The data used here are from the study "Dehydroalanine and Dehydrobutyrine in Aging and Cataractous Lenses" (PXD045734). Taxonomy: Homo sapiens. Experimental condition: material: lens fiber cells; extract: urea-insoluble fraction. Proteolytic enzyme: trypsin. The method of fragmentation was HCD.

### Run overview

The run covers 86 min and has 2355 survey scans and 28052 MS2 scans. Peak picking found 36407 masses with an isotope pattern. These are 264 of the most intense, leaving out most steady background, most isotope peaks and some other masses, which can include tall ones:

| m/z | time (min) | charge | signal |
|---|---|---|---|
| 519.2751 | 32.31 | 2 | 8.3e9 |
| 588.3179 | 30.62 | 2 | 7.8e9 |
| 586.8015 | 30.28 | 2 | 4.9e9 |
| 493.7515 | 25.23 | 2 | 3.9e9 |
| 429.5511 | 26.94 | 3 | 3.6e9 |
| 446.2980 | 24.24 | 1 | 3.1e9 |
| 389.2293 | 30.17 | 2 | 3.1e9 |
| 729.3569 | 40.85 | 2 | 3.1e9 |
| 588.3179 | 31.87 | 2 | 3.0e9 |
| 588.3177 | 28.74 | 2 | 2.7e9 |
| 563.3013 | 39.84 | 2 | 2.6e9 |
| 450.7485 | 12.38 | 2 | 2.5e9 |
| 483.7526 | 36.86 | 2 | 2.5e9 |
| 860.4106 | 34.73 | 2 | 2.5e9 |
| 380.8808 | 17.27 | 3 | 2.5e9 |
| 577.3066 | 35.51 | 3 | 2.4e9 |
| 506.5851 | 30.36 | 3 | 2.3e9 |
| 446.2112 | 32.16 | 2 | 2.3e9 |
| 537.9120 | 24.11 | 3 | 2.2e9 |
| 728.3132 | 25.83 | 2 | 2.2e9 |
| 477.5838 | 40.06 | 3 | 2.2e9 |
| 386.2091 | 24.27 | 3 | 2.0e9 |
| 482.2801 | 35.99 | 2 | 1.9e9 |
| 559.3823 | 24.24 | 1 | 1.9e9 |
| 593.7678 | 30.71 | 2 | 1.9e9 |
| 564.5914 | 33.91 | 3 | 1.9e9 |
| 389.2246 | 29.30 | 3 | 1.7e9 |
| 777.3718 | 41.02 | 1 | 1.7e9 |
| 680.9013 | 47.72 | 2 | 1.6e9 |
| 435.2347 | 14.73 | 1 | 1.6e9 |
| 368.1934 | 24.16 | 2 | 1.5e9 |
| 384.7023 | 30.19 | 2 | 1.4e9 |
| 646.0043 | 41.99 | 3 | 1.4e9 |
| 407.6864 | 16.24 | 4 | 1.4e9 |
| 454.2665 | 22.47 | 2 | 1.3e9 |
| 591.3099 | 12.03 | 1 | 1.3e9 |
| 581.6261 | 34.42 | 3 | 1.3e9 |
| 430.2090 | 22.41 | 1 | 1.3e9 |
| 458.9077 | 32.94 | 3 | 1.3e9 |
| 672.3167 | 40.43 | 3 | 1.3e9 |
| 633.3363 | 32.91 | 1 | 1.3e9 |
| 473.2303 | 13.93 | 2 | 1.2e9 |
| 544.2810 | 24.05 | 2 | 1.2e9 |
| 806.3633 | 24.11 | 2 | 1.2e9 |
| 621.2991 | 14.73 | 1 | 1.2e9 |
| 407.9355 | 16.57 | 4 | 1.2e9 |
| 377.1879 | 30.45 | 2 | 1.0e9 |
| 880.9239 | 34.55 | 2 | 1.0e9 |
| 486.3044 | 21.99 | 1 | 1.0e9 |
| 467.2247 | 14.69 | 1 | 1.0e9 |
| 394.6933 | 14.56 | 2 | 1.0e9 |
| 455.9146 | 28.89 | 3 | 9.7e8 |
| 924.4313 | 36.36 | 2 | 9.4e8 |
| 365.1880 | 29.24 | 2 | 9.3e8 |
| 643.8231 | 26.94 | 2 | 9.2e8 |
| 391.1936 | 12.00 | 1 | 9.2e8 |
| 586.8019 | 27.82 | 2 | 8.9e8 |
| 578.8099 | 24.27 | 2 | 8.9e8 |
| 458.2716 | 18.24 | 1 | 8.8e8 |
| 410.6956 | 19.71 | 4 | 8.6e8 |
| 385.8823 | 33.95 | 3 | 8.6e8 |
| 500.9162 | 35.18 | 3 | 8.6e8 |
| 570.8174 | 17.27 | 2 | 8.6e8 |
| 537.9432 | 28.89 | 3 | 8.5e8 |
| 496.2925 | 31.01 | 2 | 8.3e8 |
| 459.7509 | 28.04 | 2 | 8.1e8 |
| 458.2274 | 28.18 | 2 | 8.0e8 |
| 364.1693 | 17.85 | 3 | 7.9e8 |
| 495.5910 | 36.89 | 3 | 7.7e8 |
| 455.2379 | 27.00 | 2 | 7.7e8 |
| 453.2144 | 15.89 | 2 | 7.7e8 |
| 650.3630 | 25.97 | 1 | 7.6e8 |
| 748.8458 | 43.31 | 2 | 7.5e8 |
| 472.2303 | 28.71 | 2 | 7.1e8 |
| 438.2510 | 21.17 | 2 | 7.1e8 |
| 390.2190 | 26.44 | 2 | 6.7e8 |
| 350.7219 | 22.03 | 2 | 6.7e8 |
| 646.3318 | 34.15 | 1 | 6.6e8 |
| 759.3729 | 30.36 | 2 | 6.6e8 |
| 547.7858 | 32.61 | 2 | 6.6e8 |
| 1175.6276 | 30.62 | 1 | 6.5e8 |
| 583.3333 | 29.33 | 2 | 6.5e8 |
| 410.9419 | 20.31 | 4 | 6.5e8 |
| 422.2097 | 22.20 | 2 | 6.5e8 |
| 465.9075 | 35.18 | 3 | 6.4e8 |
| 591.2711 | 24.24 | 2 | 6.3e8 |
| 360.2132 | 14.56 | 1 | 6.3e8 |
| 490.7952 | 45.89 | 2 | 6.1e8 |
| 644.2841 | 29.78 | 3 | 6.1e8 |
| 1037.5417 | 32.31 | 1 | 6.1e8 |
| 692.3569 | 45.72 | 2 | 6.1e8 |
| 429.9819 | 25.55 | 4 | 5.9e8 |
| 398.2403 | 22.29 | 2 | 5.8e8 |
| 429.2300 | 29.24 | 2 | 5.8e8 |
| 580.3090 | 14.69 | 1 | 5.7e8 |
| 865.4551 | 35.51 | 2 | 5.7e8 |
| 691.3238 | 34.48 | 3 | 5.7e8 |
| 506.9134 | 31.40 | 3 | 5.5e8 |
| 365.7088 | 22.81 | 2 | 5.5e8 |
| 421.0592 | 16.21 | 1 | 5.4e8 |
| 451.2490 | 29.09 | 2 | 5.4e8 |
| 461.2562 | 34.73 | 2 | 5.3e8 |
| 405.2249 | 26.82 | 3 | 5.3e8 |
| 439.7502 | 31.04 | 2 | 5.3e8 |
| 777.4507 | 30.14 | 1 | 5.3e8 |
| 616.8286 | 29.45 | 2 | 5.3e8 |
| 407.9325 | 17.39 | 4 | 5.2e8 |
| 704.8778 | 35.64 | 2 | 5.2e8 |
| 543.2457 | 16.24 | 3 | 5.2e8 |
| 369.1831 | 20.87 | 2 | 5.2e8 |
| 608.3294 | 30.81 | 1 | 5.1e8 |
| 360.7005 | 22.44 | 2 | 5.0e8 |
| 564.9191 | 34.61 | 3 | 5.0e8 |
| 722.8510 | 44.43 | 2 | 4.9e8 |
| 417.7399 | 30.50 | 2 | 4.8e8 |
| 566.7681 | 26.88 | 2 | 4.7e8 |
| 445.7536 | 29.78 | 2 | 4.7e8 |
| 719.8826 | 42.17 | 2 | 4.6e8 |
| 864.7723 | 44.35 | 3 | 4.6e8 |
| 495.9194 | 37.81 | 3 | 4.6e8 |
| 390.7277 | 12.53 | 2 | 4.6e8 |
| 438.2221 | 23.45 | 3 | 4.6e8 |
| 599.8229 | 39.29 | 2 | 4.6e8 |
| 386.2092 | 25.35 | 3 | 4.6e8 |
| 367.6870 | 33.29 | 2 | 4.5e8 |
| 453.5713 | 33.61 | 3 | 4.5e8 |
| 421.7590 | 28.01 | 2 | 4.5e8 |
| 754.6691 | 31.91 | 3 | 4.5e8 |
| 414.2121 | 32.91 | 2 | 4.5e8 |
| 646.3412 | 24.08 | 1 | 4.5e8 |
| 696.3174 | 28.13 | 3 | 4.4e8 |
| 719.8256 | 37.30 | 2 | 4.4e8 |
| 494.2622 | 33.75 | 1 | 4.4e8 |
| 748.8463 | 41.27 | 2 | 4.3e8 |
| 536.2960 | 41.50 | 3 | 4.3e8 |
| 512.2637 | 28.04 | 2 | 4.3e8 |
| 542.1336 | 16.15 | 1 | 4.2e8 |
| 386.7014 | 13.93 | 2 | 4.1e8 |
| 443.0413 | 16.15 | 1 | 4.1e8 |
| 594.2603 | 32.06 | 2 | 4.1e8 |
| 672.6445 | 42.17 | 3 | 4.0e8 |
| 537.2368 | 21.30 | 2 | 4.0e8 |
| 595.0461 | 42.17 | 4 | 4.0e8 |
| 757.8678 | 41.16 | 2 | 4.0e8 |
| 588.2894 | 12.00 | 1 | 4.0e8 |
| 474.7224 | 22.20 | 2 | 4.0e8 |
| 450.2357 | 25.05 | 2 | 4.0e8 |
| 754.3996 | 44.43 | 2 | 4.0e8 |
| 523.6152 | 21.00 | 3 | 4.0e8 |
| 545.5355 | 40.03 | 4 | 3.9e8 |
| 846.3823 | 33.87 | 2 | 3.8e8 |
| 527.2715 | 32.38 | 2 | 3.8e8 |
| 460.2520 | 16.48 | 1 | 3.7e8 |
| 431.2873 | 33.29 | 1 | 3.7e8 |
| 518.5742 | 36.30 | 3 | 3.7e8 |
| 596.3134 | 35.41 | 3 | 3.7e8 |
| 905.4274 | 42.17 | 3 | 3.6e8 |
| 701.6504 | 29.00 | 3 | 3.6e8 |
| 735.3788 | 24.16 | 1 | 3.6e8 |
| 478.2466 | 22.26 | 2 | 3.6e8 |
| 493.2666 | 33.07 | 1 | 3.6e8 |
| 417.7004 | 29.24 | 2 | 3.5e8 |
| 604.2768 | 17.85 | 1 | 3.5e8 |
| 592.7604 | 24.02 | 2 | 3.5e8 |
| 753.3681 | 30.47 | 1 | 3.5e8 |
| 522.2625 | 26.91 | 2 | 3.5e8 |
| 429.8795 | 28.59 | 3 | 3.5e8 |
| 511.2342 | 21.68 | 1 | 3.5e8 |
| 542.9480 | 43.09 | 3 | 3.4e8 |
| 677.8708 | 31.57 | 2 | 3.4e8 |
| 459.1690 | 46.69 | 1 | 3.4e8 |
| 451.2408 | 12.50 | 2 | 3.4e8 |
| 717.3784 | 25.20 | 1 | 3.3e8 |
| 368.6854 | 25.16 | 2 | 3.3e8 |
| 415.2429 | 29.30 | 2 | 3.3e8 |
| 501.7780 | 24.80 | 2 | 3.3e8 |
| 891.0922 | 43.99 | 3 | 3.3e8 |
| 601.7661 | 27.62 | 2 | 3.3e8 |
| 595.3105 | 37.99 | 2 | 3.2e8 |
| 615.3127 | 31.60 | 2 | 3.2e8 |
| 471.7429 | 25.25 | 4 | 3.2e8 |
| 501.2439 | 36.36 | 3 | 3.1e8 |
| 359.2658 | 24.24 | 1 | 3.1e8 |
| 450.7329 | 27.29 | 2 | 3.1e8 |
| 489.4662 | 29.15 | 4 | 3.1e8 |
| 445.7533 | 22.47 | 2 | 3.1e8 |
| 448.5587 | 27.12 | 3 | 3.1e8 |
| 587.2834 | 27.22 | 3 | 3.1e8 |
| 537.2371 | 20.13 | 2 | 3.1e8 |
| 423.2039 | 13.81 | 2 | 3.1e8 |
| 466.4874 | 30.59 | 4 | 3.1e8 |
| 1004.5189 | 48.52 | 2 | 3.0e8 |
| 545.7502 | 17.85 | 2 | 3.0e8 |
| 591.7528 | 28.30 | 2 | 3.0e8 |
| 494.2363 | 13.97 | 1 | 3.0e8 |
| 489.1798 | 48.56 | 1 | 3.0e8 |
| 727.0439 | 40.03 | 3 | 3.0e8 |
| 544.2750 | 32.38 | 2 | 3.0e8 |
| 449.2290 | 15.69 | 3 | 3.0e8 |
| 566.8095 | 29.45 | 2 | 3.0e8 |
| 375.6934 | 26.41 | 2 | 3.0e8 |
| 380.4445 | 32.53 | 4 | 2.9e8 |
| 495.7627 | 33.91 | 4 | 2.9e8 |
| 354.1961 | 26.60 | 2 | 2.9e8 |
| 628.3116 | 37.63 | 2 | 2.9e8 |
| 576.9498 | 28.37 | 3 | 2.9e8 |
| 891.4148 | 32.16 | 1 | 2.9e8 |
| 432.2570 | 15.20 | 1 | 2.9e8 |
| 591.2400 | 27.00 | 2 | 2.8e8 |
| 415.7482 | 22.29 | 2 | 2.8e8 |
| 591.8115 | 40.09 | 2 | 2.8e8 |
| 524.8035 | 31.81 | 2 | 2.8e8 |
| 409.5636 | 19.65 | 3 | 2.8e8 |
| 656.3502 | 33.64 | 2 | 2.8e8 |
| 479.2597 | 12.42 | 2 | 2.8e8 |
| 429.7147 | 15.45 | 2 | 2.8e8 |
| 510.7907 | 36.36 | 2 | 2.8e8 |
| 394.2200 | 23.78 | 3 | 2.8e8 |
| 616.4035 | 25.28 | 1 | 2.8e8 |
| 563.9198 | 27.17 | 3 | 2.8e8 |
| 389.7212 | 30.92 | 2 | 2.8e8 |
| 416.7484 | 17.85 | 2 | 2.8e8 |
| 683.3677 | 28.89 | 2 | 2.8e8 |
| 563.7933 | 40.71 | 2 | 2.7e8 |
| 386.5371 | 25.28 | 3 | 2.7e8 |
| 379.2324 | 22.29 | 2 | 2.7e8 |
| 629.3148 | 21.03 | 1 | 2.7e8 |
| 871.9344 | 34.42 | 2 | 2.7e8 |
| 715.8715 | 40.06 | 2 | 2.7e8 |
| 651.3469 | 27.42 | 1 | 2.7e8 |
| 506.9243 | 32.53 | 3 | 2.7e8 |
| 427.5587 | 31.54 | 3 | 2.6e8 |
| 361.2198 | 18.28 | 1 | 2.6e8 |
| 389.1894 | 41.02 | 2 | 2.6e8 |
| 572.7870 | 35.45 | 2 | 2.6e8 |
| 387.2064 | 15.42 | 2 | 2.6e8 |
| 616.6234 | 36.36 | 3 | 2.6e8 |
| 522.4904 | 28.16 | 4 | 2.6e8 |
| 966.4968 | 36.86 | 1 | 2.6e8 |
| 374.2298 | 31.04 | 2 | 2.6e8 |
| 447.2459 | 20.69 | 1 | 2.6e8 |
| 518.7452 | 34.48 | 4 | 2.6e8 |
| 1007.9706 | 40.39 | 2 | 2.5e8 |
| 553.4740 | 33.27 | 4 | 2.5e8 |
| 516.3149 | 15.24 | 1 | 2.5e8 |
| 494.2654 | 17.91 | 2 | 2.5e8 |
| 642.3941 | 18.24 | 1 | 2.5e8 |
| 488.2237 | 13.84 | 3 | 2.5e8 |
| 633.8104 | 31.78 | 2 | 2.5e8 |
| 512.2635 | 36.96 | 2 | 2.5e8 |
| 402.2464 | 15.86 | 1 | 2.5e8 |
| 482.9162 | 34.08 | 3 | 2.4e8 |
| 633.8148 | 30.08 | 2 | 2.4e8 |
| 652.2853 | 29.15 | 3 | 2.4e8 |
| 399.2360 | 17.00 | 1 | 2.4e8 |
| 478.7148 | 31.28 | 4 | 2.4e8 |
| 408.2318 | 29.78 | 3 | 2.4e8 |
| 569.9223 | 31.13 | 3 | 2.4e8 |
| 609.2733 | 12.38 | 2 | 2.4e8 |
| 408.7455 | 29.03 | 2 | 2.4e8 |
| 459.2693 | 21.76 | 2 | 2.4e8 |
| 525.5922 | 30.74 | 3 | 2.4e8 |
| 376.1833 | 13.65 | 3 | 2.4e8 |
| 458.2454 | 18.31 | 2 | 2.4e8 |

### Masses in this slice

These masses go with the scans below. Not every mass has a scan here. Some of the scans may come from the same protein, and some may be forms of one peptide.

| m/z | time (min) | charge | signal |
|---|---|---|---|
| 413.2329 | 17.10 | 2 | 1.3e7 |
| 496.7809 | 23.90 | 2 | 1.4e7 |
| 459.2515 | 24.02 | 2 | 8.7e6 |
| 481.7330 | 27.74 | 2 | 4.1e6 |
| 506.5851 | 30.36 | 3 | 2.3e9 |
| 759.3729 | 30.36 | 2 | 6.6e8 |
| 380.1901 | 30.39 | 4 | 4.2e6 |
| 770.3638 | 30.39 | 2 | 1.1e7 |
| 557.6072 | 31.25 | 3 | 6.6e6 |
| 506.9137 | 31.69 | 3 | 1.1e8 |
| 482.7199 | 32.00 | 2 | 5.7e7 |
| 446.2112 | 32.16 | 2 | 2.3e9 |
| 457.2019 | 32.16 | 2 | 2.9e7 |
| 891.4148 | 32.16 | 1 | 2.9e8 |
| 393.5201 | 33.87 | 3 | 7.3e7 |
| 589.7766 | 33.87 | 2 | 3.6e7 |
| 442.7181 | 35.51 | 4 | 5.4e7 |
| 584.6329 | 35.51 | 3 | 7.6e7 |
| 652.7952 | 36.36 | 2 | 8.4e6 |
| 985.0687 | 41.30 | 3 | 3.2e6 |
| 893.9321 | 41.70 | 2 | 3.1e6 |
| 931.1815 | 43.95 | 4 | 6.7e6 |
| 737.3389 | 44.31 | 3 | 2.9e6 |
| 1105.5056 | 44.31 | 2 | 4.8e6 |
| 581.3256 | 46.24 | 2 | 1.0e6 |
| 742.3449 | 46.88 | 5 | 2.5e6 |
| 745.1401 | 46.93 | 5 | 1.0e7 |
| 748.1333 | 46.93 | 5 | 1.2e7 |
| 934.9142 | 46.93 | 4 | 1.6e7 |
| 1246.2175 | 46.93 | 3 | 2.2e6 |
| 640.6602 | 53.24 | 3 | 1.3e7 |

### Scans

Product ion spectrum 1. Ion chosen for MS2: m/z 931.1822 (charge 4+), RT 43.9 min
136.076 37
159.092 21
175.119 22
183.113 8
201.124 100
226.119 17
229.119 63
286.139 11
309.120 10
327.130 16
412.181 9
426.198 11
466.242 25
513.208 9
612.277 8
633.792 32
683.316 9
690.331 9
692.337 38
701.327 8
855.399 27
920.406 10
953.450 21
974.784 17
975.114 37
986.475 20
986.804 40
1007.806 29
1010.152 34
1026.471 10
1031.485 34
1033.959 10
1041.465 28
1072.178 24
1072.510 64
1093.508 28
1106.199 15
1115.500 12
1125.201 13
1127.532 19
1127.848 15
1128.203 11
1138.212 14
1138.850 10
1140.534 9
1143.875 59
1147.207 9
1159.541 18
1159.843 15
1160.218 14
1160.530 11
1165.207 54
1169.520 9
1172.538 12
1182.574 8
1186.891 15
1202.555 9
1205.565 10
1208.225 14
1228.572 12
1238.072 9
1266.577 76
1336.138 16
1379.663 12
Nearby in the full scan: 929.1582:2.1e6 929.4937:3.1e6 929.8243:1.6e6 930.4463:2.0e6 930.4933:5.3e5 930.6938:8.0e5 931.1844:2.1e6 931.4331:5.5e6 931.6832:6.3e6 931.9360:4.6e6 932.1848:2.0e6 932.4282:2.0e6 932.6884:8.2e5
Best candidate: VEGGTWAVYERPNFAGYM(ox)YILPQGEYPEYQR with a sodium ion in place of a proton (+21.982 Da) (unlocalised)
Assignment confidence: 75%
Other contenders: VEGGTWAVYERP(ox)NFAGYMYILPQGEYPEYQR with a sodium ion in place of a proton (+21.982 Da); the site is not settled (prob. 15%)
Protein: Gamma-crystallin S (CRYGS, P22914)
Assignments (best match):
201.124 → a2
1266.577 → y10
229.119 → b2
1165.207 → y29 3+
692.337 → y5
136.076 → imm Y
975.114 → y23 3+ iso1
1031.485 → y25 3+
633.792 → y10 2+
1007.806 → y24 3+
1093.508 → y26 3+
1041.465 → y8
855.399 → y6
466.242 → y3
175.119 → y1
159.092 → imm W
974.784 → y23 3+
226.119 → int(PQ)
1208.225 → y30 3+
1115.500 → b19 2+
1228.572 → b21 2+
1379.663 → y11
286.139 → b3
426.198 → b5-H2O
1033.959 → b18 2+
1169.520 → y9
683.316 → b7-H2O
690.331 → y11 2+
412.181 → int(PQGE)
701.327 → b7
612.277 → b6-H2O

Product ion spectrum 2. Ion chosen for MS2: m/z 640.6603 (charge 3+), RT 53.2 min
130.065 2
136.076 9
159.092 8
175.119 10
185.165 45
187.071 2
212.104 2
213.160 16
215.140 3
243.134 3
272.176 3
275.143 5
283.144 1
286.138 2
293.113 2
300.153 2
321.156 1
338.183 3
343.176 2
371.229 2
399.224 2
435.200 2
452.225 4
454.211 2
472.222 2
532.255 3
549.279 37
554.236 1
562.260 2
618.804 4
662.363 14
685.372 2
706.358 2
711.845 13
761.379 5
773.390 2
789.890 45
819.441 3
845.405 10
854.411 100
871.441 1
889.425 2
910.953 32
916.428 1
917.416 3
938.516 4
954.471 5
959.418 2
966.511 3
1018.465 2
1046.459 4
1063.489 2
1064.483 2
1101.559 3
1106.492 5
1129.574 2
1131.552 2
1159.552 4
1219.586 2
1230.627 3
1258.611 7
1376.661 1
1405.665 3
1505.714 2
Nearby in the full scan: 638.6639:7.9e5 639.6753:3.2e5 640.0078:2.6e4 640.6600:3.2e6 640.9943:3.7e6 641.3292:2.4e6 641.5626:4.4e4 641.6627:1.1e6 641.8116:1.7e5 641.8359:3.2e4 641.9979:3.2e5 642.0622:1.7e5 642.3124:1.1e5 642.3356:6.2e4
Best candidate: no reliable match

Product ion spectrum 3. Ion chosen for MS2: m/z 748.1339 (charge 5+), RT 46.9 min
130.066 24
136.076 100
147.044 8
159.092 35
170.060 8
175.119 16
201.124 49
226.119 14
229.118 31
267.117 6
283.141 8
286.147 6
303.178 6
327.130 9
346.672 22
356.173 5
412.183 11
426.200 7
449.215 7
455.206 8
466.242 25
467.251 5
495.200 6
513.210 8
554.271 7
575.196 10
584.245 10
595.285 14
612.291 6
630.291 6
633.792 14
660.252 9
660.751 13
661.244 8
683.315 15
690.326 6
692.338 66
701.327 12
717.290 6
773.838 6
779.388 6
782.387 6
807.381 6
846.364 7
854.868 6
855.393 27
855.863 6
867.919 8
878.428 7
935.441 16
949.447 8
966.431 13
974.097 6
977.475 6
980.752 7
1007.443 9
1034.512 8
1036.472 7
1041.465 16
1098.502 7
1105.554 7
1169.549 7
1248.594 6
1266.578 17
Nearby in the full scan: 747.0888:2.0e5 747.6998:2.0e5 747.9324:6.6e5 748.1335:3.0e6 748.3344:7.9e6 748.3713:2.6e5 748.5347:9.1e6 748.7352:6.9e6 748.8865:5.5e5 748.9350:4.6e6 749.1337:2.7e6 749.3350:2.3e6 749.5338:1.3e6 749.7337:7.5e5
Best candidate: unidentified

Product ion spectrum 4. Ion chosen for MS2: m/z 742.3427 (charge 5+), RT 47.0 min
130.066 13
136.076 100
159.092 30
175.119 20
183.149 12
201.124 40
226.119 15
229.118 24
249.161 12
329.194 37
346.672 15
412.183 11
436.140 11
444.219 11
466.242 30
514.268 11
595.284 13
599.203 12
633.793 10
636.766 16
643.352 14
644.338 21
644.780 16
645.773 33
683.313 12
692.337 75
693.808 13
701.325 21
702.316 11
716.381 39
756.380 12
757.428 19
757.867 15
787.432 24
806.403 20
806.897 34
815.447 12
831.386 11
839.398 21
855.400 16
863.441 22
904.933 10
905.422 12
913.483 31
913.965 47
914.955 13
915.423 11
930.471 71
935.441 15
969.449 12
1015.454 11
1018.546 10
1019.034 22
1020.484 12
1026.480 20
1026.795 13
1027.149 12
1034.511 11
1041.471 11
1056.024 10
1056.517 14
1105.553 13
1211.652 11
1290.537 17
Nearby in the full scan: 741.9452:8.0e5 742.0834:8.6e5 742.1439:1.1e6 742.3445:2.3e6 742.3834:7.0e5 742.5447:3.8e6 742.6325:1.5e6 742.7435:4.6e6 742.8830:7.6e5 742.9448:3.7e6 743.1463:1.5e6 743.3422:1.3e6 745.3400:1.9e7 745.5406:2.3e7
Best candidate: VEGGTWAVYERPNFAGYMYILPQGEYPEYQR, carrying an aluminium ion in place of three protons (+23.958 Da) at an undetermined site
Assignment confidence: 40%
Protein: Gamma-crystallin S (CRYGS, P22914), if the peptide is right
Assignments:
136.076 → imm Y
692.337 → y5
201.124 → a2
645.773 → y10 2+
466.242 → y3
159.092 → imm W
229.118 → b2
701.325 → b7
839.398 → b15 2+
175.119 → y1
1290.537 → y10
636.766 → y10-H2O 2+
855.400 → y6
226.119 → int(PQ)
346.672 → y5 2+
1026.795 → y25 3+
595.284 → y4
693.808 → y11-NH3 2+
683.313 → b7-H2O
599.203 → int(PQGE(al)Y)
436.140 → int(PQGE(al))
702.316 → y11 2+
831.386 → y13-H2O 2+

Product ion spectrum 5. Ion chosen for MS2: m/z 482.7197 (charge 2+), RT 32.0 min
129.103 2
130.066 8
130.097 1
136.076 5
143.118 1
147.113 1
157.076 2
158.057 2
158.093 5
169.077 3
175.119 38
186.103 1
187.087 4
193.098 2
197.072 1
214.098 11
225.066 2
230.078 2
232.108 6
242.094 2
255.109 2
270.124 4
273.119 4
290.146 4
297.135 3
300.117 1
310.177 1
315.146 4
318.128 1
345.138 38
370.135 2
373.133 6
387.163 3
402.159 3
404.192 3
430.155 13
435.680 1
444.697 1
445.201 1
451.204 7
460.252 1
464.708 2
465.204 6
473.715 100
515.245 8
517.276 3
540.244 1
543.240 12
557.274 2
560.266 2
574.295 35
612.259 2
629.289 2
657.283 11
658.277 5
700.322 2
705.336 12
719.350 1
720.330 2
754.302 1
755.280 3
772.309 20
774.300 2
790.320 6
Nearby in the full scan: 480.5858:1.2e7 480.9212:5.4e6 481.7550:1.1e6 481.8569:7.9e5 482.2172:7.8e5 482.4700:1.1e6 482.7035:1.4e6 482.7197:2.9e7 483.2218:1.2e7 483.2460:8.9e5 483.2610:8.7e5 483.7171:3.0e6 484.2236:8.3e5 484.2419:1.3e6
Best candidate: (cam)-W(ox)MGLNDR
Assignment confidence: 80%
Other contenders: (cam)-WM(ox)GLNDR (prob. 10%)
Protein: Gamma-crystallin S (CRYGS, P22914)
Assignments (best match):
473.715 → p-H2O 2+
175.119 → y1
574.295 → y5
772.309 → b6-H2O
430.155 → b3-H2O
543.240 → b4-H2O
705.336 → y6
657.283 → b5-H2O
232.108 → a1
373.133 → b2-H2O
790.320 → b6
158.093 → y1-NH3
273.119 → y2-NH3
290.146 → y2
387.163 → y3-NH3
517.276 → y4
404.192 → y3
557.274 → y5-NH3
230.078 → int(ND)

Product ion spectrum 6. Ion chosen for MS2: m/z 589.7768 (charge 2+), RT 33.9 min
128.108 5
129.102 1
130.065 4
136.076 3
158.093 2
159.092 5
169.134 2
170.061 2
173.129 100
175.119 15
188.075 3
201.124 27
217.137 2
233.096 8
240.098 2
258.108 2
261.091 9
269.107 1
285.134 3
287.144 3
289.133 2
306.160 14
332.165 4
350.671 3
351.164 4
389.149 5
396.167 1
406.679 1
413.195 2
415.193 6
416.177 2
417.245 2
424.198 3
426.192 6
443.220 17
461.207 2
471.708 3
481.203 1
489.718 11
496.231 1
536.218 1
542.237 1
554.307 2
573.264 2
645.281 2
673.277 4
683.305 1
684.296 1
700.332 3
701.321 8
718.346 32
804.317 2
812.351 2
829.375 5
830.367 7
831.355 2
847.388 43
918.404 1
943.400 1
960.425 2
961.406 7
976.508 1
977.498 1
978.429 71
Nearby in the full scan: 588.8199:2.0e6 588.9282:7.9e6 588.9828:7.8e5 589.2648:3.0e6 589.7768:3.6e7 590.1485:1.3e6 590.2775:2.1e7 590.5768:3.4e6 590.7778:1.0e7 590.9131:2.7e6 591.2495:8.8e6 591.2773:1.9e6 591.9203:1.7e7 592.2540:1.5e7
Best candidate: SIMEQFHMR
Assignment confidence: 99%
Protein: Gamma-crystallin S (CRYGS, P22914)
Assignments:
173.129 → a2
978.429 → y7
847.388 → y6
718.346 → y5
201.124 → b2
443.220 → y3
175.119 → y1
306.160 → y2
489.718 → y7 2+
261.091 → int(ME)
233.096 → int(ME-CO)
701.321 → y5-NH3
961.406 → y7-NH3
830.367 → y6-NH3
426.192 → y3-NH3
415.193 → y6-H2O 2+
389.149 → int(MEQ)
829.375 → y6-H2O
351.164 → y5-NH3 2+
332.165 → b3
285.134 → int(FH)
424.198 → y6 2+
573.264 → y4-NH3
240.098 → int(EQ-H2O)
461.207 → b4
413.195 → int(QFH)
960.425 → y7-H2O
158.093 → y1-NH3
258.108 → int(EQ)
289.133 → y2-NH3
416.177 → int(FHM)
269.107 → int(HM)
481.203 → y7-NH3 2+
542.237 → int(EQFH)
536.218 → int(MEQF)

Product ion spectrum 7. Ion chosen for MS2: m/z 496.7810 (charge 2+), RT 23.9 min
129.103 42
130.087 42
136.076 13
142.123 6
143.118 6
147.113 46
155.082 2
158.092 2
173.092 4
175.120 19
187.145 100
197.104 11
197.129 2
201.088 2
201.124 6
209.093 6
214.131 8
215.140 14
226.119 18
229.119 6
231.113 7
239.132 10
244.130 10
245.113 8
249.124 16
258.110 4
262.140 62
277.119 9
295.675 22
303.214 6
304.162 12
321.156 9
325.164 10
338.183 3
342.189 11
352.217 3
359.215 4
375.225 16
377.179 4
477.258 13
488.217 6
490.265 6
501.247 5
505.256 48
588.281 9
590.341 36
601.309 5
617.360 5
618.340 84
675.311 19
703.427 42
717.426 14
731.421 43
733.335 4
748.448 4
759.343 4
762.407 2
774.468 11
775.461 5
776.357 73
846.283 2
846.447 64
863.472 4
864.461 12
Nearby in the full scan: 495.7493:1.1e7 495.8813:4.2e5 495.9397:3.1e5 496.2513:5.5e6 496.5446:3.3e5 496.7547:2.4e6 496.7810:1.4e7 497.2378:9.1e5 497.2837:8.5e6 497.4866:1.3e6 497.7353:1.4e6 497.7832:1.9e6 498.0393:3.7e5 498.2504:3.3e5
Best candidate: GRQYLLDK
Assignment confidence: 99%
Protein: Gamma-crystallin S (CRYGS, P22914)
Assignments:
618.340 → b5
846.447 → b7
262.140 → y2
505.256 → b4
147.113 → y1
731.421 → b6
129.103 → y1-H2O
130.087 → y1-NH3
703.427 → a6
590.341 → a5
375.225 → y3
136.076 → imm Y
477.258 → a4
342.189 → b3
197.104 → b2-NH3
244.130 → y2-H2O
325.164 → b3-NH3
245.113 → y2-NH3
214.131 → b2
229.119 → int(LD)
201.124 → int(LD-CO)
601.309 → b5-NH3
762.407 → y6-NH3
Likely also present: TITSSYYR (2+), giving y1 175.120, b2 215.140, y2 338.183, y3 501.247, y4 588.281, y5 675.311, y6 776.357

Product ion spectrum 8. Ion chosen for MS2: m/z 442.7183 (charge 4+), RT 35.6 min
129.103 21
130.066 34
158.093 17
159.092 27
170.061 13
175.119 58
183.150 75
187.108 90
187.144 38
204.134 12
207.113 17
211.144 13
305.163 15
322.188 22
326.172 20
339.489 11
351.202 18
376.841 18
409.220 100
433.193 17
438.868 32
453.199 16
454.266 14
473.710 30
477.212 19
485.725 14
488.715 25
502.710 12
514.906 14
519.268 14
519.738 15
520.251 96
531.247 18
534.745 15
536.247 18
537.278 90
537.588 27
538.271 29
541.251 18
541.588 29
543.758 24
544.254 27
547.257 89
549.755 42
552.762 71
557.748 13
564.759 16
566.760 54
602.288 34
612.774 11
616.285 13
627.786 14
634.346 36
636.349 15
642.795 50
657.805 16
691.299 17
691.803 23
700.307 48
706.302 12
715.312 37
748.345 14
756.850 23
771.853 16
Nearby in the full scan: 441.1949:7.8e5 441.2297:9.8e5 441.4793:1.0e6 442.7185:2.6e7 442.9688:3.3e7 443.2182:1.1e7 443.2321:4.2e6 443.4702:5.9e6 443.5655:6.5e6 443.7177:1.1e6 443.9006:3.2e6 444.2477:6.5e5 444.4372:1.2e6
Best candidate: not identified

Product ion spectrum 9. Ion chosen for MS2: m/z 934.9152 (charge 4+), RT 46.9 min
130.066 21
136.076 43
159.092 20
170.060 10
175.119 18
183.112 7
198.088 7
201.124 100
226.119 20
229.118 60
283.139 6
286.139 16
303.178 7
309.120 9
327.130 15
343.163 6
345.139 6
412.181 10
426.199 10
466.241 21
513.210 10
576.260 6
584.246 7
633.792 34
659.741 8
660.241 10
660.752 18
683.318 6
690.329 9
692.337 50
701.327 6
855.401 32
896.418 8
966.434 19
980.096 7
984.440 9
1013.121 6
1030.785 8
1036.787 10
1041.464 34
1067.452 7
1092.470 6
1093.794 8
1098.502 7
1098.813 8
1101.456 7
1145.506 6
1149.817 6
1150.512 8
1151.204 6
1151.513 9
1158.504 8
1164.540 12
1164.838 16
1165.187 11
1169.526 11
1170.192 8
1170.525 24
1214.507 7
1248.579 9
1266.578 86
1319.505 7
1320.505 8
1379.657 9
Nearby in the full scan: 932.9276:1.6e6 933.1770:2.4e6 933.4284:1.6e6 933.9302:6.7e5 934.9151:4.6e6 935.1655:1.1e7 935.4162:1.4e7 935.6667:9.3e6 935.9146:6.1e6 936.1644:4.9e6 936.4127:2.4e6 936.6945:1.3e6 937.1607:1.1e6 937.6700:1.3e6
Best candidate: VEGGTWAVYERPNFAGYMYILPQGEYPEYQR with an iron(III) ion in place of three protons (+52.911 Da); the site is not settled
Assignment confidence: 90%
Protein: Gamma-crystallin S (CRYGS, P22914)
Assignments:
201.124 → a2
1266.578 → y10
229.118 → b2
692.337 → y5
136.076 → imm Y
633.792 → y10 2+
1041.464 → y8
855.401 → y6
1170.525 → y29 3+ iso1
466.241 → y3
226.119 → int(PQ)
159.092 → imm W
966.434 → y7-H2O
175.119 → y1
286.139 → b3
1169.526 → y9
412.181 → int(PQGE)
426.199 → b5-H2O
984.440 → y7
1151.513 → y9-H2O
1379.657 → y11
690.329 → y11 2+
1170.192 → y29 3+
303.178 → y2
683.318 → b7-H2O
283.139 → int(PQG)
345.139 → int(EGGT)
343.163 → b4
701.327 → b7
576.260 → y9-H2O 2+

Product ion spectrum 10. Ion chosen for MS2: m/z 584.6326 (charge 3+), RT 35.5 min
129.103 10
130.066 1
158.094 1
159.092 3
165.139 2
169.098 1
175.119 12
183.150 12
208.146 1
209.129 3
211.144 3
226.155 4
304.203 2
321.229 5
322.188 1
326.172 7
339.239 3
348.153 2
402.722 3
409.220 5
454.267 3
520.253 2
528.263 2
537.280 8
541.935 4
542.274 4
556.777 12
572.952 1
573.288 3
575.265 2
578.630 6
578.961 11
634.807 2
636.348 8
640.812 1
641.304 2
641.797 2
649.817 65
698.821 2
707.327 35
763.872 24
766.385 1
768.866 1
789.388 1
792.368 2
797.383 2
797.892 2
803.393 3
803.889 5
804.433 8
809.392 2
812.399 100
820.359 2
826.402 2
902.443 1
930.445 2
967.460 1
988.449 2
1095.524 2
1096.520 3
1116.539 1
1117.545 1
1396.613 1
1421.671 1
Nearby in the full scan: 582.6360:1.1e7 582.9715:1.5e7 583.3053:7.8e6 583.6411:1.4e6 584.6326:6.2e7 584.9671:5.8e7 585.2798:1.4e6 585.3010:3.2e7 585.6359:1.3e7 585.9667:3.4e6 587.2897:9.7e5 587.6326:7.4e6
Best candidate: no confident match

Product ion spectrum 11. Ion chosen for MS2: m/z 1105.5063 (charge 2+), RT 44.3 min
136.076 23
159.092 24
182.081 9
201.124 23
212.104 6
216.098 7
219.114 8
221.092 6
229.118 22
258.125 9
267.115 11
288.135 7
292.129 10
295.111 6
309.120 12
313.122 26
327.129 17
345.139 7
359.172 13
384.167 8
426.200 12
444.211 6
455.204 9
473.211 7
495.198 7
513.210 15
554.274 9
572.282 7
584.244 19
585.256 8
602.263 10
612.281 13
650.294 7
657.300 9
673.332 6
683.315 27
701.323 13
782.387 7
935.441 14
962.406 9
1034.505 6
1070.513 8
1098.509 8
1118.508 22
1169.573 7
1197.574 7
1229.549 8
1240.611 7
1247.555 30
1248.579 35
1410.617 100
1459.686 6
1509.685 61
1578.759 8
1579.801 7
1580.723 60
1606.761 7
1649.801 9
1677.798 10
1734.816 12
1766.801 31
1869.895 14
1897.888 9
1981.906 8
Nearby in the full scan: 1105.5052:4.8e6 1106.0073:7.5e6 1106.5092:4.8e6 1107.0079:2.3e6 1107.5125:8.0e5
Best candidate: VEGGTWAVYERPNFAGYMY
Assignment confidence: 99%
Protein: Gamma-crystallin S (CRYGS, P22914)
Assignments:
1410.617 → y11
1509.685 → y12
1580.723 → y13
1766.801 → y14
1247.555 → y10
683.315 → b7-H2O
313.122 → y2
159.092 → imm W
136.076 → imm Y
201.124 → a2
1118.508 → y9
229.118 → b2
1869.895 → a17
359.172 → int(TWA)
612.281 → b6-H2O
701.323 → b7
1734.816 → b16
426.200 → b5-H2O
1677.798 → b15
292.129 → int(AGY)
1649.801 → a15
962.406 → y8
182.081 → y1
1897.888 → b17
258.125 → int(WA)
1981.906 → y17
219.114 → int(FA)
1229.549 → y10-H2O
782.387 → b8-H2O
216.098 → int(GGT)
1606.761 → b14
345.139 → int(EGGT)
288.135 → int(TW)
650.294 → int(PNFAGY)
1459.686 → b13
212.104 → int(PN)
295.111 → y2-H2O
673.332 → b12 2+
221.092 → int(GY)
444.211 → b5

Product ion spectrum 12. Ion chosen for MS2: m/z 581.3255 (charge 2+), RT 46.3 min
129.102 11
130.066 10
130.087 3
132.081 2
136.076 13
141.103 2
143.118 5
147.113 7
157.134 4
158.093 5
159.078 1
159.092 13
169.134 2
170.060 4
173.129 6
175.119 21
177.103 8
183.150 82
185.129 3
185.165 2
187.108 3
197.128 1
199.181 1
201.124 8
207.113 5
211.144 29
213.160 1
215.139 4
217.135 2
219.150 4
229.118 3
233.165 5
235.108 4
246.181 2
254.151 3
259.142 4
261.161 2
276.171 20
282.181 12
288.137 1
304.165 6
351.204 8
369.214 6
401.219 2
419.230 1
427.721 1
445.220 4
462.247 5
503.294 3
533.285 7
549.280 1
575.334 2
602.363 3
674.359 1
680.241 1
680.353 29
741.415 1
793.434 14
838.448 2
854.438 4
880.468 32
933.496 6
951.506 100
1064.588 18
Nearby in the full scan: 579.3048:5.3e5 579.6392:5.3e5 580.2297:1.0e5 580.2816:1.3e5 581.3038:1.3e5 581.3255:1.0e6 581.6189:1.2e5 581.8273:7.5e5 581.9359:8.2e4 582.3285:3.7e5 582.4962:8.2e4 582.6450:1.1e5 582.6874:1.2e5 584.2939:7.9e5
Best candidate: PIASIFAWTR
Assignment confidence: 99%
Protein: Isocitrate dehydrogenase [NADP] cytoplasmic (IDH1, O75874) (or a close relative)
Assignments:
951.506 → y8
183.150 → a2
880.468 → y7
211.144 → b2
680.353 → y5
175.119 → y1
276.171 → y2
1064.588 → y9
793.434 → y6
159.092 → imm W
282.181 → b3
351.204 → b4-H2O
201.124 → int(SI)
533.285 → y4
369.214 → b4
173.129 → int(SI-CO)
933.496 → y8-H2O
233.165 → int(IF-CO)
158.093 → y1-NH3
462.247 → y3
445.220 → y3-NH3
259.142 → y2-NH3
157.134 → int(IA-CO)
185.129 → int(IA)
261.161 → int(IF)
419.230 → int(ASIF)
159.078 → int(AS)
288.137 → int(WT)

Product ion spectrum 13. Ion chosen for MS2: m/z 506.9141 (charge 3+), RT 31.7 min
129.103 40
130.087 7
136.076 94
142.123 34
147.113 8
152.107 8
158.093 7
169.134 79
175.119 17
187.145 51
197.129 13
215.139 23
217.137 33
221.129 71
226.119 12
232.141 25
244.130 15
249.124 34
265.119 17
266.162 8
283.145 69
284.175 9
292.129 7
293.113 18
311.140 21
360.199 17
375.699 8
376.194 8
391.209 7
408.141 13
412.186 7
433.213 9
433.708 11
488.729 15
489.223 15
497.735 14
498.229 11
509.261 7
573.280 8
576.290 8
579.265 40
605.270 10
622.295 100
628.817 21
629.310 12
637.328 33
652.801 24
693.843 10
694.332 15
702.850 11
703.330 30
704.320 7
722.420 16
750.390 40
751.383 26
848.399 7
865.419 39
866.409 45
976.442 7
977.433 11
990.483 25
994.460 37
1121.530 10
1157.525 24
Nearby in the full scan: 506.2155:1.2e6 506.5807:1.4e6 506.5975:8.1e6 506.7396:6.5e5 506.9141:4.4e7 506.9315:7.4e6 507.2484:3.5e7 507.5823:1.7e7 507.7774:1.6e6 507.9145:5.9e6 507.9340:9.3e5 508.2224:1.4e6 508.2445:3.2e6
Best candidate: ITFYEDKN(deam)FQGR
Assignment confidence: 90%
Other contenders: ITFYEDKNFQ(deam)GR (prob. 5%)
Protein: Gamma-crystallin S (CRYGS, P22914)
Assignments (best match):
622.295 → y5
136.076 → imm Y
221.129 → int(TF-CO)
283.145 → int(FY-CO)
187.145 → a2
750.390 → y6
579.265 → y9 2+
865.419 → y7
994.460 → y8
249.124 → int(TF)
703.330 → y11 2+
232.141 → y2
1157.525 → y9
652.801 → y10 2+
215.139 → b2
311.140 → int(FY)
293.113 → int(YE)
360.199 → y3
175.119 → y1
265.119 → int(YE-CO)
488.729 → y8-H2O 2+
489.223 → y8-NH3 2+
244.130 → int(DK)
497.735 → y8 2+
197.129 → b2-H2O
408.141 → int(YED)
977.433 → y8-NH3
605.270 → y5-NH3
433.213 → y7 2+
375.699 → y6 2+
848.399 → y7-NH3
976.442 → y8-H2O
158.093 → y1-NH3
412.186 → int(TFY)

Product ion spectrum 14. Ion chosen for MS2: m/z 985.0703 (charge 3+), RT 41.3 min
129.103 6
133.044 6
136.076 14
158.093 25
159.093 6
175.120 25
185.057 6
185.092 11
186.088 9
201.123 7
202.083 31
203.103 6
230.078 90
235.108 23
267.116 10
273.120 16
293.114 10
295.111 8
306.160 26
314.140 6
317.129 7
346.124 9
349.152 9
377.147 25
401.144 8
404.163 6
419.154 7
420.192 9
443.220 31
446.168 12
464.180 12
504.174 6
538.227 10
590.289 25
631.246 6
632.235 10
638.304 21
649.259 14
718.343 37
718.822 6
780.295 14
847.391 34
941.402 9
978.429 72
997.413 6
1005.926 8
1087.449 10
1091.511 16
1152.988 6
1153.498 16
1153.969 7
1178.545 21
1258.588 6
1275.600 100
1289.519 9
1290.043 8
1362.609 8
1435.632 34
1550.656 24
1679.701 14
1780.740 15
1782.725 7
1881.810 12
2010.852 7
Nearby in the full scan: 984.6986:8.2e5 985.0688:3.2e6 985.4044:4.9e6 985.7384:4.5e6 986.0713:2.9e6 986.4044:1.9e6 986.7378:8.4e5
Relative to scan 6, this peptide measures about 1774.65 Da heavier. Recurring here: scan 6's y1, y2, y3, y5, y6 and y7.
Best candidate: (cam)-GDFSGQMYETTEDC(cam)PSIMEQFHMR
Assignment confidence: 75%
Protein: Gamma-crystallin S (CRYGS, P22914), if the peptide is right
Assignments:
1275.600 → y10
230.078 → b2
978.429 → y7
718.343 → y5
1435.632 → y11
847.391 → y6
443.220 → y3
202.083 → a2
306.160 → y2
377.147 → b3
590.289 → y4
158.093 → y1-NH3
175.120 → y1
1550.656 → y12
235.108 → int(FS)
638.304 → y10 2+
1178.545 → y9
1091.511 → y8
273.120 → int(SGQ)
1153.498 → y18 2+ iso1
1780.740 → y14
649.259 → b6
780.295 → b7
1679.701 → y13
136.076 → imm Y
464.180 → b4
1881.810 → y15
446.168 → b4-H2O
185.092 → int(PS)
293.114 → int(YE)
1087.449 → y17 2+
632.235 → b6-NH3
267.116 → int(MY-CO)
186.088 → int(GQ)
420.192 → int(FSGQ)
941.402 → y15 2+
346.124 → int(TED)
349.152 → a3
295.111 → int(MY)
1005.926 → y16 2+
201.123 → int(SI)
2010.852 → y16
317.129 → int(GQM)
1152.988 → y18 2+
203.103 → int(TT)
133.044 → imm C(cam)
404.163 → int(SGQM)
997.413 → y16-NH3 2+
631.246 → b6-H2O

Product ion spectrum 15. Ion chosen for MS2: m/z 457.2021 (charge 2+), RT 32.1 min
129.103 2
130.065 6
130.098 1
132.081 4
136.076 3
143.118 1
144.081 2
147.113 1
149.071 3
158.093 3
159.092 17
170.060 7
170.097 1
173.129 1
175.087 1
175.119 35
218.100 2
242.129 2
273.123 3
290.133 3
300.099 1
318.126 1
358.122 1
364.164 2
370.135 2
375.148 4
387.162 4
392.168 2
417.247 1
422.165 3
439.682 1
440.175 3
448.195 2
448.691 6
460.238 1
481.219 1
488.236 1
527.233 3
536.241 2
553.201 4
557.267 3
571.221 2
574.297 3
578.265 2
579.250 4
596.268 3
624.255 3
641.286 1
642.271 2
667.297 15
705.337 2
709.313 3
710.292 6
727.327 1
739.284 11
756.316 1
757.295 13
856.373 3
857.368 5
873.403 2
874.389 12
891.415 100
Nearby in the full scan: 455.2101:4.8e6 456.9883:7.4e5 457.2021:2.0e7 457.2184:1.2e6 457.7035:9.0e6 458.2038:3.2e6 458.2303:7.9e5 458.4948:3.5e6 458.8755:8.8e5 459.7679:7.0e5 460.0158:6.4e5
Best candidate: WMGLNDR plus a sodium ion in place of a proton (+21.982 Da), site not determined
Assignment confidence: 90%
Protein: Gamma-crystallin S (CRYGS, P22914)
Assignments:
175.119 → y1
159.092 → imm W
739.284 → b6
448.691 → p-NH3 2+
710.292 → y6-NH3
579.250 → y5-NH3
375.148 → b3
709.313 → y6-H2O
158.093 → y1-NH3
596.268 → y5
290.133 → a2
422.165 → int(GLND(na))
578.265 → y5-H2O
448.195 → p-H2O 2+
364.164 → y6 2+
318.126 → b2
460.238 → a4
727.327 → y6
488.236 → b4

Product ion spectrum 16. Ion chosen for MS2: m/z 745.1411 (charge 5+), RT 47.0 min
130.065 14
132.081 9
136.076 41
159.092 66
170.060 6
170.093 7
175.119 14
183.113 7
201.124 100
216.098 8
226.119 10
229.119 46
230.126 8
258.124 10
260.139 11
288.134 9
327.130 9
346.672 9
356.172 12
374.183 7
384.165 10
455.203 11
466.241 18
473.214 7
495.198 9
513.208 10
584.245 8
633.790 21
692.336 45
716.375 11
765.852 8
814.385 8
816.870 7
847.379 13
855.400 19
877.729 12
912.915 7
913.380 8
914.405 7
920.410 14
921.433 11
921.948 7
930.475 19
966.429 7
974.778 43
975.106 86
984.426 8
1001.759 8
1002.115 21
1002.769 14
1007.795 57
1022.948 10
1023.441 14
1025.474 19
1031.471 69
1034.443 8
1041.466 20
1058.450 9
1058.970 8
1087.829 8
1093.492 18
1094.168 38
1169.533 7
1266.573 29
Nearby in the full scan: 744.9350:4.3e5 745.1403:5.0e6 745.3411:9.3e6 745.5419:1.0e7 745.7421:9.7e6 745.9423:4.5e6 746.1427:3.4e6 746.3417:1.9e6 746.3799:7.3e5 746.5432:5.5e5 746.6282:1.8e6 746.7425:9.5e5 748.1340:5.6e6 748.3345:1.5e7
Best candidate: unassigned

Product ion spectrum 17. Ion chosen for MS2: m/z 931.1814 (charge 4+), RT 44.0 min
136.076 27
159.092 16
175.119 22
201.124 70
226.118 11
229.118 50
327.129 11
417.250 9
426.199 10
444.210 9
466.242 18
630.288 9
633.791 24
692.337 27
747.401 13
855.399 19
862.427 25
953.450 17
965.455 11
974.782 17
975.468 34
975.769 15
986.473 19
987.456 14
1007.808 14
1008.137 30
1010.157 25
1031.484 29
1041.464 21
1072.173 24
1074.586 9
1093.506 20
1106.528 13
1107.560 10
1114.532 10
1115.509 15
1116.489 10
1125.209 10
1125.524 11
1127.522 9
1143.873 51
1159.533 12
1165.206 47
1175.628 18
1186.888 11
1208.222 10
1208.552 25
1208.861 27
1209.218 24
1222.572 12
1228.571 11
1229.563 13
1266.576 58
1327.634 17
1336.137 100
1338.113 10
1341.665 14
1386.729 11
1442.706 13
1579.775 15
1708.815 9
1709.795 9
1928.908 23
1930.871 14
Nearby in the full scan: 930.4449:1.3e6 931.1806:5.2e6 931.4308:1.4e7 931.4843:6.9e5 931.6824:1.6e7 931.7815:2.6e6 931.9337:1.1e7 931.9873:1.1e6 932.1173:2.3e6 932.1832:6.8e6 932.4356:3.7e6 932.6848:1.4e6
Best candidate: VEGGTWAVYERPNFAGYM(ox)YILPQGEYPEYQR plus a sodium ion in place of a proton (+21.982 Da), site not determined
Assignment confidence: 30%
Other contenders: VEGGTWAVYERP(ox)NFAGYMYILPQGEYPEYQR, carrying a sodium ion in place of a proton (+21.982 Da) at an undetermined site (prob. 10%)
Protein: Gamma-crystallin S (CRYGS, P22914), if the peptide is right
Assignments (best match):
201.124 → a2
1266.576 → y10
229.118 → b2
1165.206 → y29 3+
1008.137 → y24 3+ iso1
1031.484 → y25 3+
136.076 → imm Y
692.337 → y5
1208.552 → y30 3+ iso1
633.791 → y10 2+
175.119 → y1
1041.464 → y8
1093.506 → y26 3+
855.399 → y6
466.242 → y3
974.782 → y23 3+
159.092 → imm W
1007.808 → y24 3+
226.118 → int(PQ)
1228.571 → b21 2+
1208.222 → y30 3+
426.199 → b5-H2O
444.210 → b5
630.288 → b6
1709.795 → y28-H2O 2+

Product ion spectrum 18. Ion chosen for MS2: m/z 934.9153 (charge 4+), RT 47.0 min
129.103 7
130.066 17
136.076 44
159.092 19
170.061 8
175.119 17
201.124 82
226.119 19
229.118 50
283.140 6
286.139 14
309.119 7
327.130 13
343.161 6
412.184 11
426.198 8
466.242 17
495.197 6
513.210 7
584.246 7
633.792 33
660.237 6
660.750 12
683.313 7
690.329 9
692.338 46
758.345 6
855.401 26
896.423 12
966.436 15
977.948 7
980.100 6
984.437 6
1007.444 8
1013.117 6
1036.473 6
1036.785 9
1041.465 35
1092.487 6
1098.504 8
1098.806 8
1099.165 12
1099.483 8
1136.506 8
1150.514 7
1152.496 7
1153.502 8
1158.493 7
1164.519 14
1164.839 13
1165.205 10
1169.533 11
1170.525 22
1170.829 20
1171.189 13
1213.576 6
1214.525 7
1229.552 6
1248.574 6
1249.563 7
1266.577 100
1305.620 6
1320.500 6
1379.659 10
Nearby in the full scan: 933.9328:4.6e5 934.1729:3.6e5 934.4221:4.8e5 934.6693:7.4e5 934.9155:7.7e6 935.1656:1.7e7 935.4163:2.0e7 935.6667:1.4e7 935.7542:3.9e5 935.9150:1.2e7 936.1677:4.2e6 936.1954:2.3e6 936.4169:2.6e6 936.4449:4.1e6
Best candidate: VEGGTWAVYERPNFAGYMYILPQGEYPEYQR with an iron(III) ion in place of three protons (+52.911 Da); the site is not settled
Assignment confidence: 40%
Protein: Gamma-crystallin S (CRYGS, P22914), if the peptide is right
Assignments:
1266.577 → y10
201.124 → a2
229.118 → b2
692.338 → y5
136.076 → imm Y
1041.465 → y8
633.792 → y10 2+
855.401 → y6
226.119 → int(PQ)
159.092 → imm W
466.242 → y3
175.119 → y1
966.436 → y7-H2O
286.139 → b3
1169.533 → y9
412.184 → int(PQGE)
1379.659 → y11
690.329 → y11 2+
426.198 → b5-H2O
1153.502 → y9-NH3 iso1
1152.496 → y9-NH3
683.313 → b7-H2O
1249.563 → y10-NH3
1248.574 → y10-H2O
984.437 → y7
343.161 → b4
283.140 → int(PQG)

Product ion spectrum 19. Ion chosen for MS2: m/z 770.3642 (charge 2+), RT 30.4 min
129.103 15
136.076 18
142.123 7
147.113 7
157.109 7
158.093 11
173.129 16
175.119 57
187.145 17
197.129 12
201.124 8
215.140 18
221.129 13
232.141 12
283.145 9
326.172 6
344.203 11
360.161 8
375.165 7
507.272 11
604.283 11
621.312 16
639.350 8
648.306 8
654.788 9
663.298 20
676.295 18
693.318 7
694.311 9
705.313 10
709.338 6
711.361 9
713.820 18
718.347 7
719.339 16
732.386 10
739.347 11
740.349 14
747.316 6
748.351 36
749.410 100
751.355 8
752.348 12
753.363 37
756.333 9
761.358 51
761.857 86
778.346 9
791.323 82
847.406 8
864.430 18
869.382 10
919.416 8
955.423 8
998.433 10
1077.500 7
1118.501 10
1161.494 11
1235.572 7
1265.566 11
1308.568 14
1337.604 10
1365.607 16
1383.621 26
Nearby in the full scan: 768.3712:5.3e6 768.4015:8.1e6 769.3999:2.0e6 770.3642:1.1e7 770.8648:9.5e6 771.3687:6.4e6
Compared with scan 13, the neutral mass is about 20.99 Da heavier. Recurring here: that scan's b2, y1 and y2. Shifted by that mass, divided by the ion's charge: that scan's y10 2+ to 663.298, y11 2+ to 713.820.
Best candidate: ITFYEDKNFQGR and a sodium ion in place of a proton (+21.982 Da), position not fixed by the fragments
Assignment confidence: 90%
Protein: Gamma-crystallin S (CRYGS, P22914)
Assignments:
749.410 → y6
761.857 → p-NH3 2+
791.323 → b6
175.119 → y1
761.358 → p-H2O 2+
663.298 → y10 2+
136.076 → imm Y
864.430 → y7
215.140 → b2
713.820 → y11 2+
676.295 → b5
187.145 → a2
621.312 → y5
1365.607 → b11
1308.568 → b10
232.141 → y2
197.129 → b2-H2O
344.203 → b3-H2O
507.272 → y4
604.283 → y5-NH3
158.093 → y1-NH3
1161.494 → y9-NH3
998.433 → y8-NH3
732.386 → y6-NH3
705.313 → y11-NH3 2+
654.788 → b10 2+
847.406 → y7-NH3
919.416 → b7
157.109 → y1-H2O

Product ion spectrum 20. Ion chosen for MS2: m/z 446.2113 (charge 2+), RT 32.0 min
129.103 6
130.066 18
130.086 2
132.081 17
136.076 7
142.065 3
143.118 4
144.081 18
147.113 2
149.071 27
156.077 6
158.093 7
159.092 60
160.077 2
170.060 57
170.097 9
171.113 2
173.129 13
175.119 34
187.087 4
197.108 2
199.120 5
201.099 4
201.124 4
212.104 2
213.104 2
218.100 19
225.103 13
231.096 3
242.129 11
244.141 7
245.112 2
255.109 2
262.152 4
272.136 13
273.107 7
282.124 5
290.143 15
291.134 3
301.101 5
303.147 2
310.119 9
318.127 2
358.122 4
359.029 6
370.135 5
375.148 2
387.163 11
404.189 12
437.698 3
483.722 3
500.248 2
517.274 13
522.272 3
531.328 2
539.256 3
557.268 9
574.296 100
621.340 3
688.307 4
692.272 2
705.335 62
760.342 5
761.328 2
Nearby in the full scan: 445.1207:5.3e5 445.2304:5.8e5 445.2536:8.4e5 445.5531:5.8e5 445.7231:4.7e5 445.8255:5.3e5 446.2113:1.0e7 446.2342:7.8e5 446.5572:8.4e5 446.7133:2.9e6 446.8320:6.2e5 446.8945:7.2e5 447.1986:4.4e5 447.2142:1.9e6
Compared with scan 15, the neutral mass is about 21.98 Da lighter. Shared peaks include that scan's b2, b3 and y1. Moved by the same mass: that scan's y5 to 574.296, y6 to 705.335.
Best candidate: WMGLNDR
Assignment confidence: 99%
Protein: Gamma-crystallin S (CRYGS, P22914)
Assignments:
574.296 → y5
705.335 → y6
159.092 → imm W
175.119 → y1
290.143 → y2
272.136 → y2-H2O
517.274 → y4
404.189 → y3
387.163 → y3-NH3
557.268 → y5-NH3
158.093 → y1-NH3
688.307 → y6-NH3
143.118 → int(GL-CO)
437.698 → p-NH3 2+
171.113 → int(GL)
500.248 → y4-NH3
375.148 → b3
318.127 → b2

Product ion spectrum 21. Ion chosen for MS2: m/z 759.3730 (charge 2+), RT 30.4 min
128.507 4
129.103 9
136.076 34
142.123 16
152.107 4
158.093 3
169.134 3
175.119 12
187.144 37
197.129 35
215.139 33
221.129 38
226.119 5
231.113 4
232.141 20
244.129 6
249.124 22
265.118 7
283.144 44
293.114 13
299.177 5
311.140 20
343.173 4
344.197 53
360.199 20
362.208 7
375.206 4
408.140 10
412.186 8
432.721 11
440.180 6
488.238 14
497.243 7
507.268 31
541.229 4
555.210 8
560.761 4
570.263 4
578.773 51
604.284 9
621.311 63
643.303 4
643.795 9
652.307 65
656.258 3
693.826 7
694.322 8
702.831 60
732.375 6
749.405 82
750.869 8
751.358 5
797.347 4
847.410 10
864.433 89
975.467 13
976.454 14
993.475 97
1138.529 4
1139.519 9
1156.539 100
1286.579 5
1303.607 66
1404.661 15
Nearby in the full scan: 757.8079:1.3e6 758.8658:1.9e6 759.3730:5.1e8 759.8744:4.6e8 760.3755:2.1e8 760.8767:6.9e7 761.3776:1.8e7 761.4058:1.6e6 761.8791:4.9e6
Relative to scan 13, the neutral mass is about 0.99 Da lighter. Recurring here: that scan's b2, y1, y2 and y3. Shifted by that mass, divided by the ion's charge: scan 13's y5 to 621.311, y6 to 749.405, y6 2+ to 375.206, y7 to 864.433, y7 2+ to 432.721.
Best candidate: ITFYEDKNFQGR
Assignment confidence: 99%
Protein: Gamma-crystallin S (CRYGS, P22914)
Assignments:
1156.539 → y9
993.475 → y8
864.433 → y7
749.405 → y6
1303.607 → y10
652.307 → y10 2+
621.311 → y5
702.831 → y11 2+
344.197 → b3-H2O
578.773 → y9 2+
283.144 → int(FY-CO)
221.129 → int(TF-CO)
187.144 → a2
197.129 → b2-H2O
136.076 → imm Y
215.139 → b2
507.268 → y4
249.124 → int(TF)
360.199 → y3
232.141 → y2
311.140 → int(FY)
1404.661 → y11
976.454 → y8-NH3
488.238 → y8-H2O 2+
293.114 → int(YE)
975.467 → y8-H2O
175.119 → y1
432.721 → y7 2+
408.140 → int(YED)
847.410 → y7-NH3
604.284 → y5-NH3
1139.519 → y9-NH3
555.210 → int(FYED)
412.186 → int(TFY)
694.322 → y11-NH3 2+
693.826 → y11-H2O 2+
265.118 → int(YE-CO)
362.208 → b3
497.243 → y8 2+
732.375 → y6-NH3
440.180 → int(FYE)
244.129 → int(DK)
231.113 → int(TF-H2O)
570.263 → y9-NH3 2+
1138.529 → y9-H2O
541.229 → int(TFYE)
375.206 → y6 2+
343.173 → y3-NH3
643.303 → y10-H2O 2+
158.093 → y1-NH3

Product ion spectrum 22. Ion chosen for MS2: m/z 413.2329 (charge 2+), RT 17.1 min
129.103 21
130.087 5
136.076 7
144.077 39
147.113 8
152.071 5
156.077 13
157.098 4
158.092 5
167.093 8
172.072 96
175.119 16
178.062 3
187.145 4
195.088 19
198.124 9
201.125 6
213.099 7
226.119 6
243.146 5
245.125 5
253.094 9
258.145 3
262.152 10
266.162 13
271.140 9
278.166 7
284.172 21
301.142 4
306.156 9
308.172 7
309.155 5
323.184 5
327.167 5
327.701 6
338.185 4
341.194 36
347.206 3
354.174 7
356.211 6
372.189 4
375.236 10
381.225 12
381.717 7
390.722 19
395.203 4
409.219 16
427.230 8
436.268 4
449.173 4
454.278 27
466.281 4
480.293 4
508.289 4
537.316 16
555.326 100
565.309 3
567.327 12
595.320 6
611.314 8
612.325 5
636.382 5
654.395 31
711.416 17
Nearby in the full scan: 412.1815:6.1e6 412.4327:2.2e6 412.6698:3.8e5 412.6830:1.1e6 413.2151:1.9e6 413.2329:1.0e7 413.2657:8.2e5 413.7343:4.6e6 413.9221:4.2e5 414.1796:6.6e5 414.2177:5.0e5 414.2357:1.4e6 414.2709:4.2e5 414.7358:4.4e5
Best candidate: (cam)-GGVTLGHK
Assignment confidence: 90%
Protein: Sorbitol dehydrogenase (SORD, Q00796)
Assignments:
555.326 → y5
172.072 → b2
144.077 → a2
341.194 → y3
654.395 → y6
454.278 → y4
129.103 → y1-H2O
284.172 → y2
195.088 → int(GH)
711.416 → y7
409.219 → int(TLGH)
537.316 → y5-H2O
266.162 → y2-H2O
271.140 → b3
167.093 → int(GH-CO)
147.113 → y1
308.172 → int(LGH)
278.166 → y5 2+
354.174 → b4-H2O
356.211 → y7 2+
201.125 → int(VT)
327.701 → y6 2+
323.184 → y3-H2O
130.087 → y1-NH3
636.382 → y6-H2O
243.146 → a3
436.268 → y4-H2O
372.189 → b4
157.098 → int(GV)
258.145 → int(GVT)
347.206 → y7-H2O 2+

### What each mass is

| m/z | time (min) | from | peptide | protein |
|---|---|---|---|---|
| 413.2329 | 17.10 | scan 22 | (cam)-GGVTLGHK | SORD |
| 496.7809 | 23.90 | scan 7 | GRQYLLDK | CRYGS |
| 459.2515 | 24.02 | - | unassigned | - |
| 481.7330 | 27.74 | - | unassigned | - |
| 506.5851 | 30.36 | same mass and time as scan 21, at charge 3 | ITFYEDKNFQGR | CRYGS |
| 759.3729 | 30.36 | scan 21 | ITFYEDKNFQGR | CRYGS |
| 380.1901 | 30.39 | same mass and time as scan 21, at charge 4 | ITFYEDKNFQGR | CRYGS |
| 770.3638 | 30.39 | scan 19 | ITFYEDKNFQGR with a sodium ion in place of a proton (+21.982 Da); the site is not settled | CRYGS |
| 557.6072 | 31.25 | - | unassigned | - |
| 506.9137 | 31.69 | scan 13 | ITFYEDKN(deam)FQGR (site uncertain) | CRYGS |
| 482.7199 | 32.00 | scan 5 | (cam)-W(ox)MGLNDR (site uncertain) | CRYGS |
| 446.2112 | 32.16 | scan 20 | WMGLNDR | CRYGS |
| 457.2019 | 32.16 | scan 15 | WMGLNDR with a sodium ion in place of a proton (+21.982 Da) (unlocalised) | CRYGS |
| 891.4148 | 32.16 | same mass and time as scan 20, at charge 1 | WMGLNDR | CRYGS |
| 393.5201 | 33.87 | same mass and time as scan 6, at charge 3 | SIMEQFHMR | CRYGS |
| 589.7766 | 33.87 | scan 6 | SIMEQFHMR | CRYGS |
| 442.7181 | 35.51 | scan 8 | unassigned | - |
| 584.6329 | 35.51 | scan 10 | unassigned | - |
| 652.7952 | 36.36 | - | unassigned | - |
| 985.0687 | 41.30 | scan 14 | (cam)-GDFSGQMYETTEDC(cam)PSIMEQFHMR (uncertain) | CRYGS, if the peptide is right |
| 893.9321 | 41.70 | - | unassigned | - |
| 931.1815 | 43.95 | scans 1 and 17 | VEGGTWAVYERPNFAGYM(ox)YILPQGEYPEYQR + a sodium ion in place of a proton (+21.982 Da) (site open) (site uncertain) | CRYGS |
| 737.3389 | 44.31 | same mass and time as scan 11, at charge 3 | VEGGTWAVYERPNFAGYMY | CRYGS |
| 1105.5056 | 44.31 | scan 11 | VEGGTWAVYERPNFAGYMY | CRYGS |
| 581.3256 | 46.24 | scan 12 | PIASIFAWTR | IDH1 (or a close relative) |
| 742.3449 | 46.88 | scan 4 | VEGGTWAVYERPNFAGYMYILPQGEYPEYQR with an aluminium ion in place of three protons (+23.958 Da); the site is not settled (only a guess) | CRYGS, if the peptide is right |
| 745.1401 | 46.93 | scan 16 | unassigned | - |
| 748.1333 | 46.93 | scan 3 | unassigned | - |
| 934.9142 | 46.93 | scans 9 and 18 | VEGGTWAVYERPNFAGYMYILPQGEYPEYQR and an iron(III) ion in place of three protons (+52.911 Da), position not fixed by the fragments | CRYGS |
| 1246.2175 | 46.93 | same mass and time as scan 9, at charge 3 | VEGGTWAVYERPNFAGYMYILPQGEYPEYQR with an iron(III) ion in place of three protons (+52.911 Da); the site is not settled | CRYGS |
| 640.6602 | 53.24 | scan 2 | unassigned | - |

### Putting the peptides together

- Scans 1, 5, 6, 7, 9, 11, 13, 15, 19, 20 and 21: 6 peptides of Gamma-crystallin S (CRYGS, P22914). These scans cover residues 8-19, 42-79, 117-125 and 147-154 of its 178 residues. Scans 4, 14, 17 and 18 may belong here too.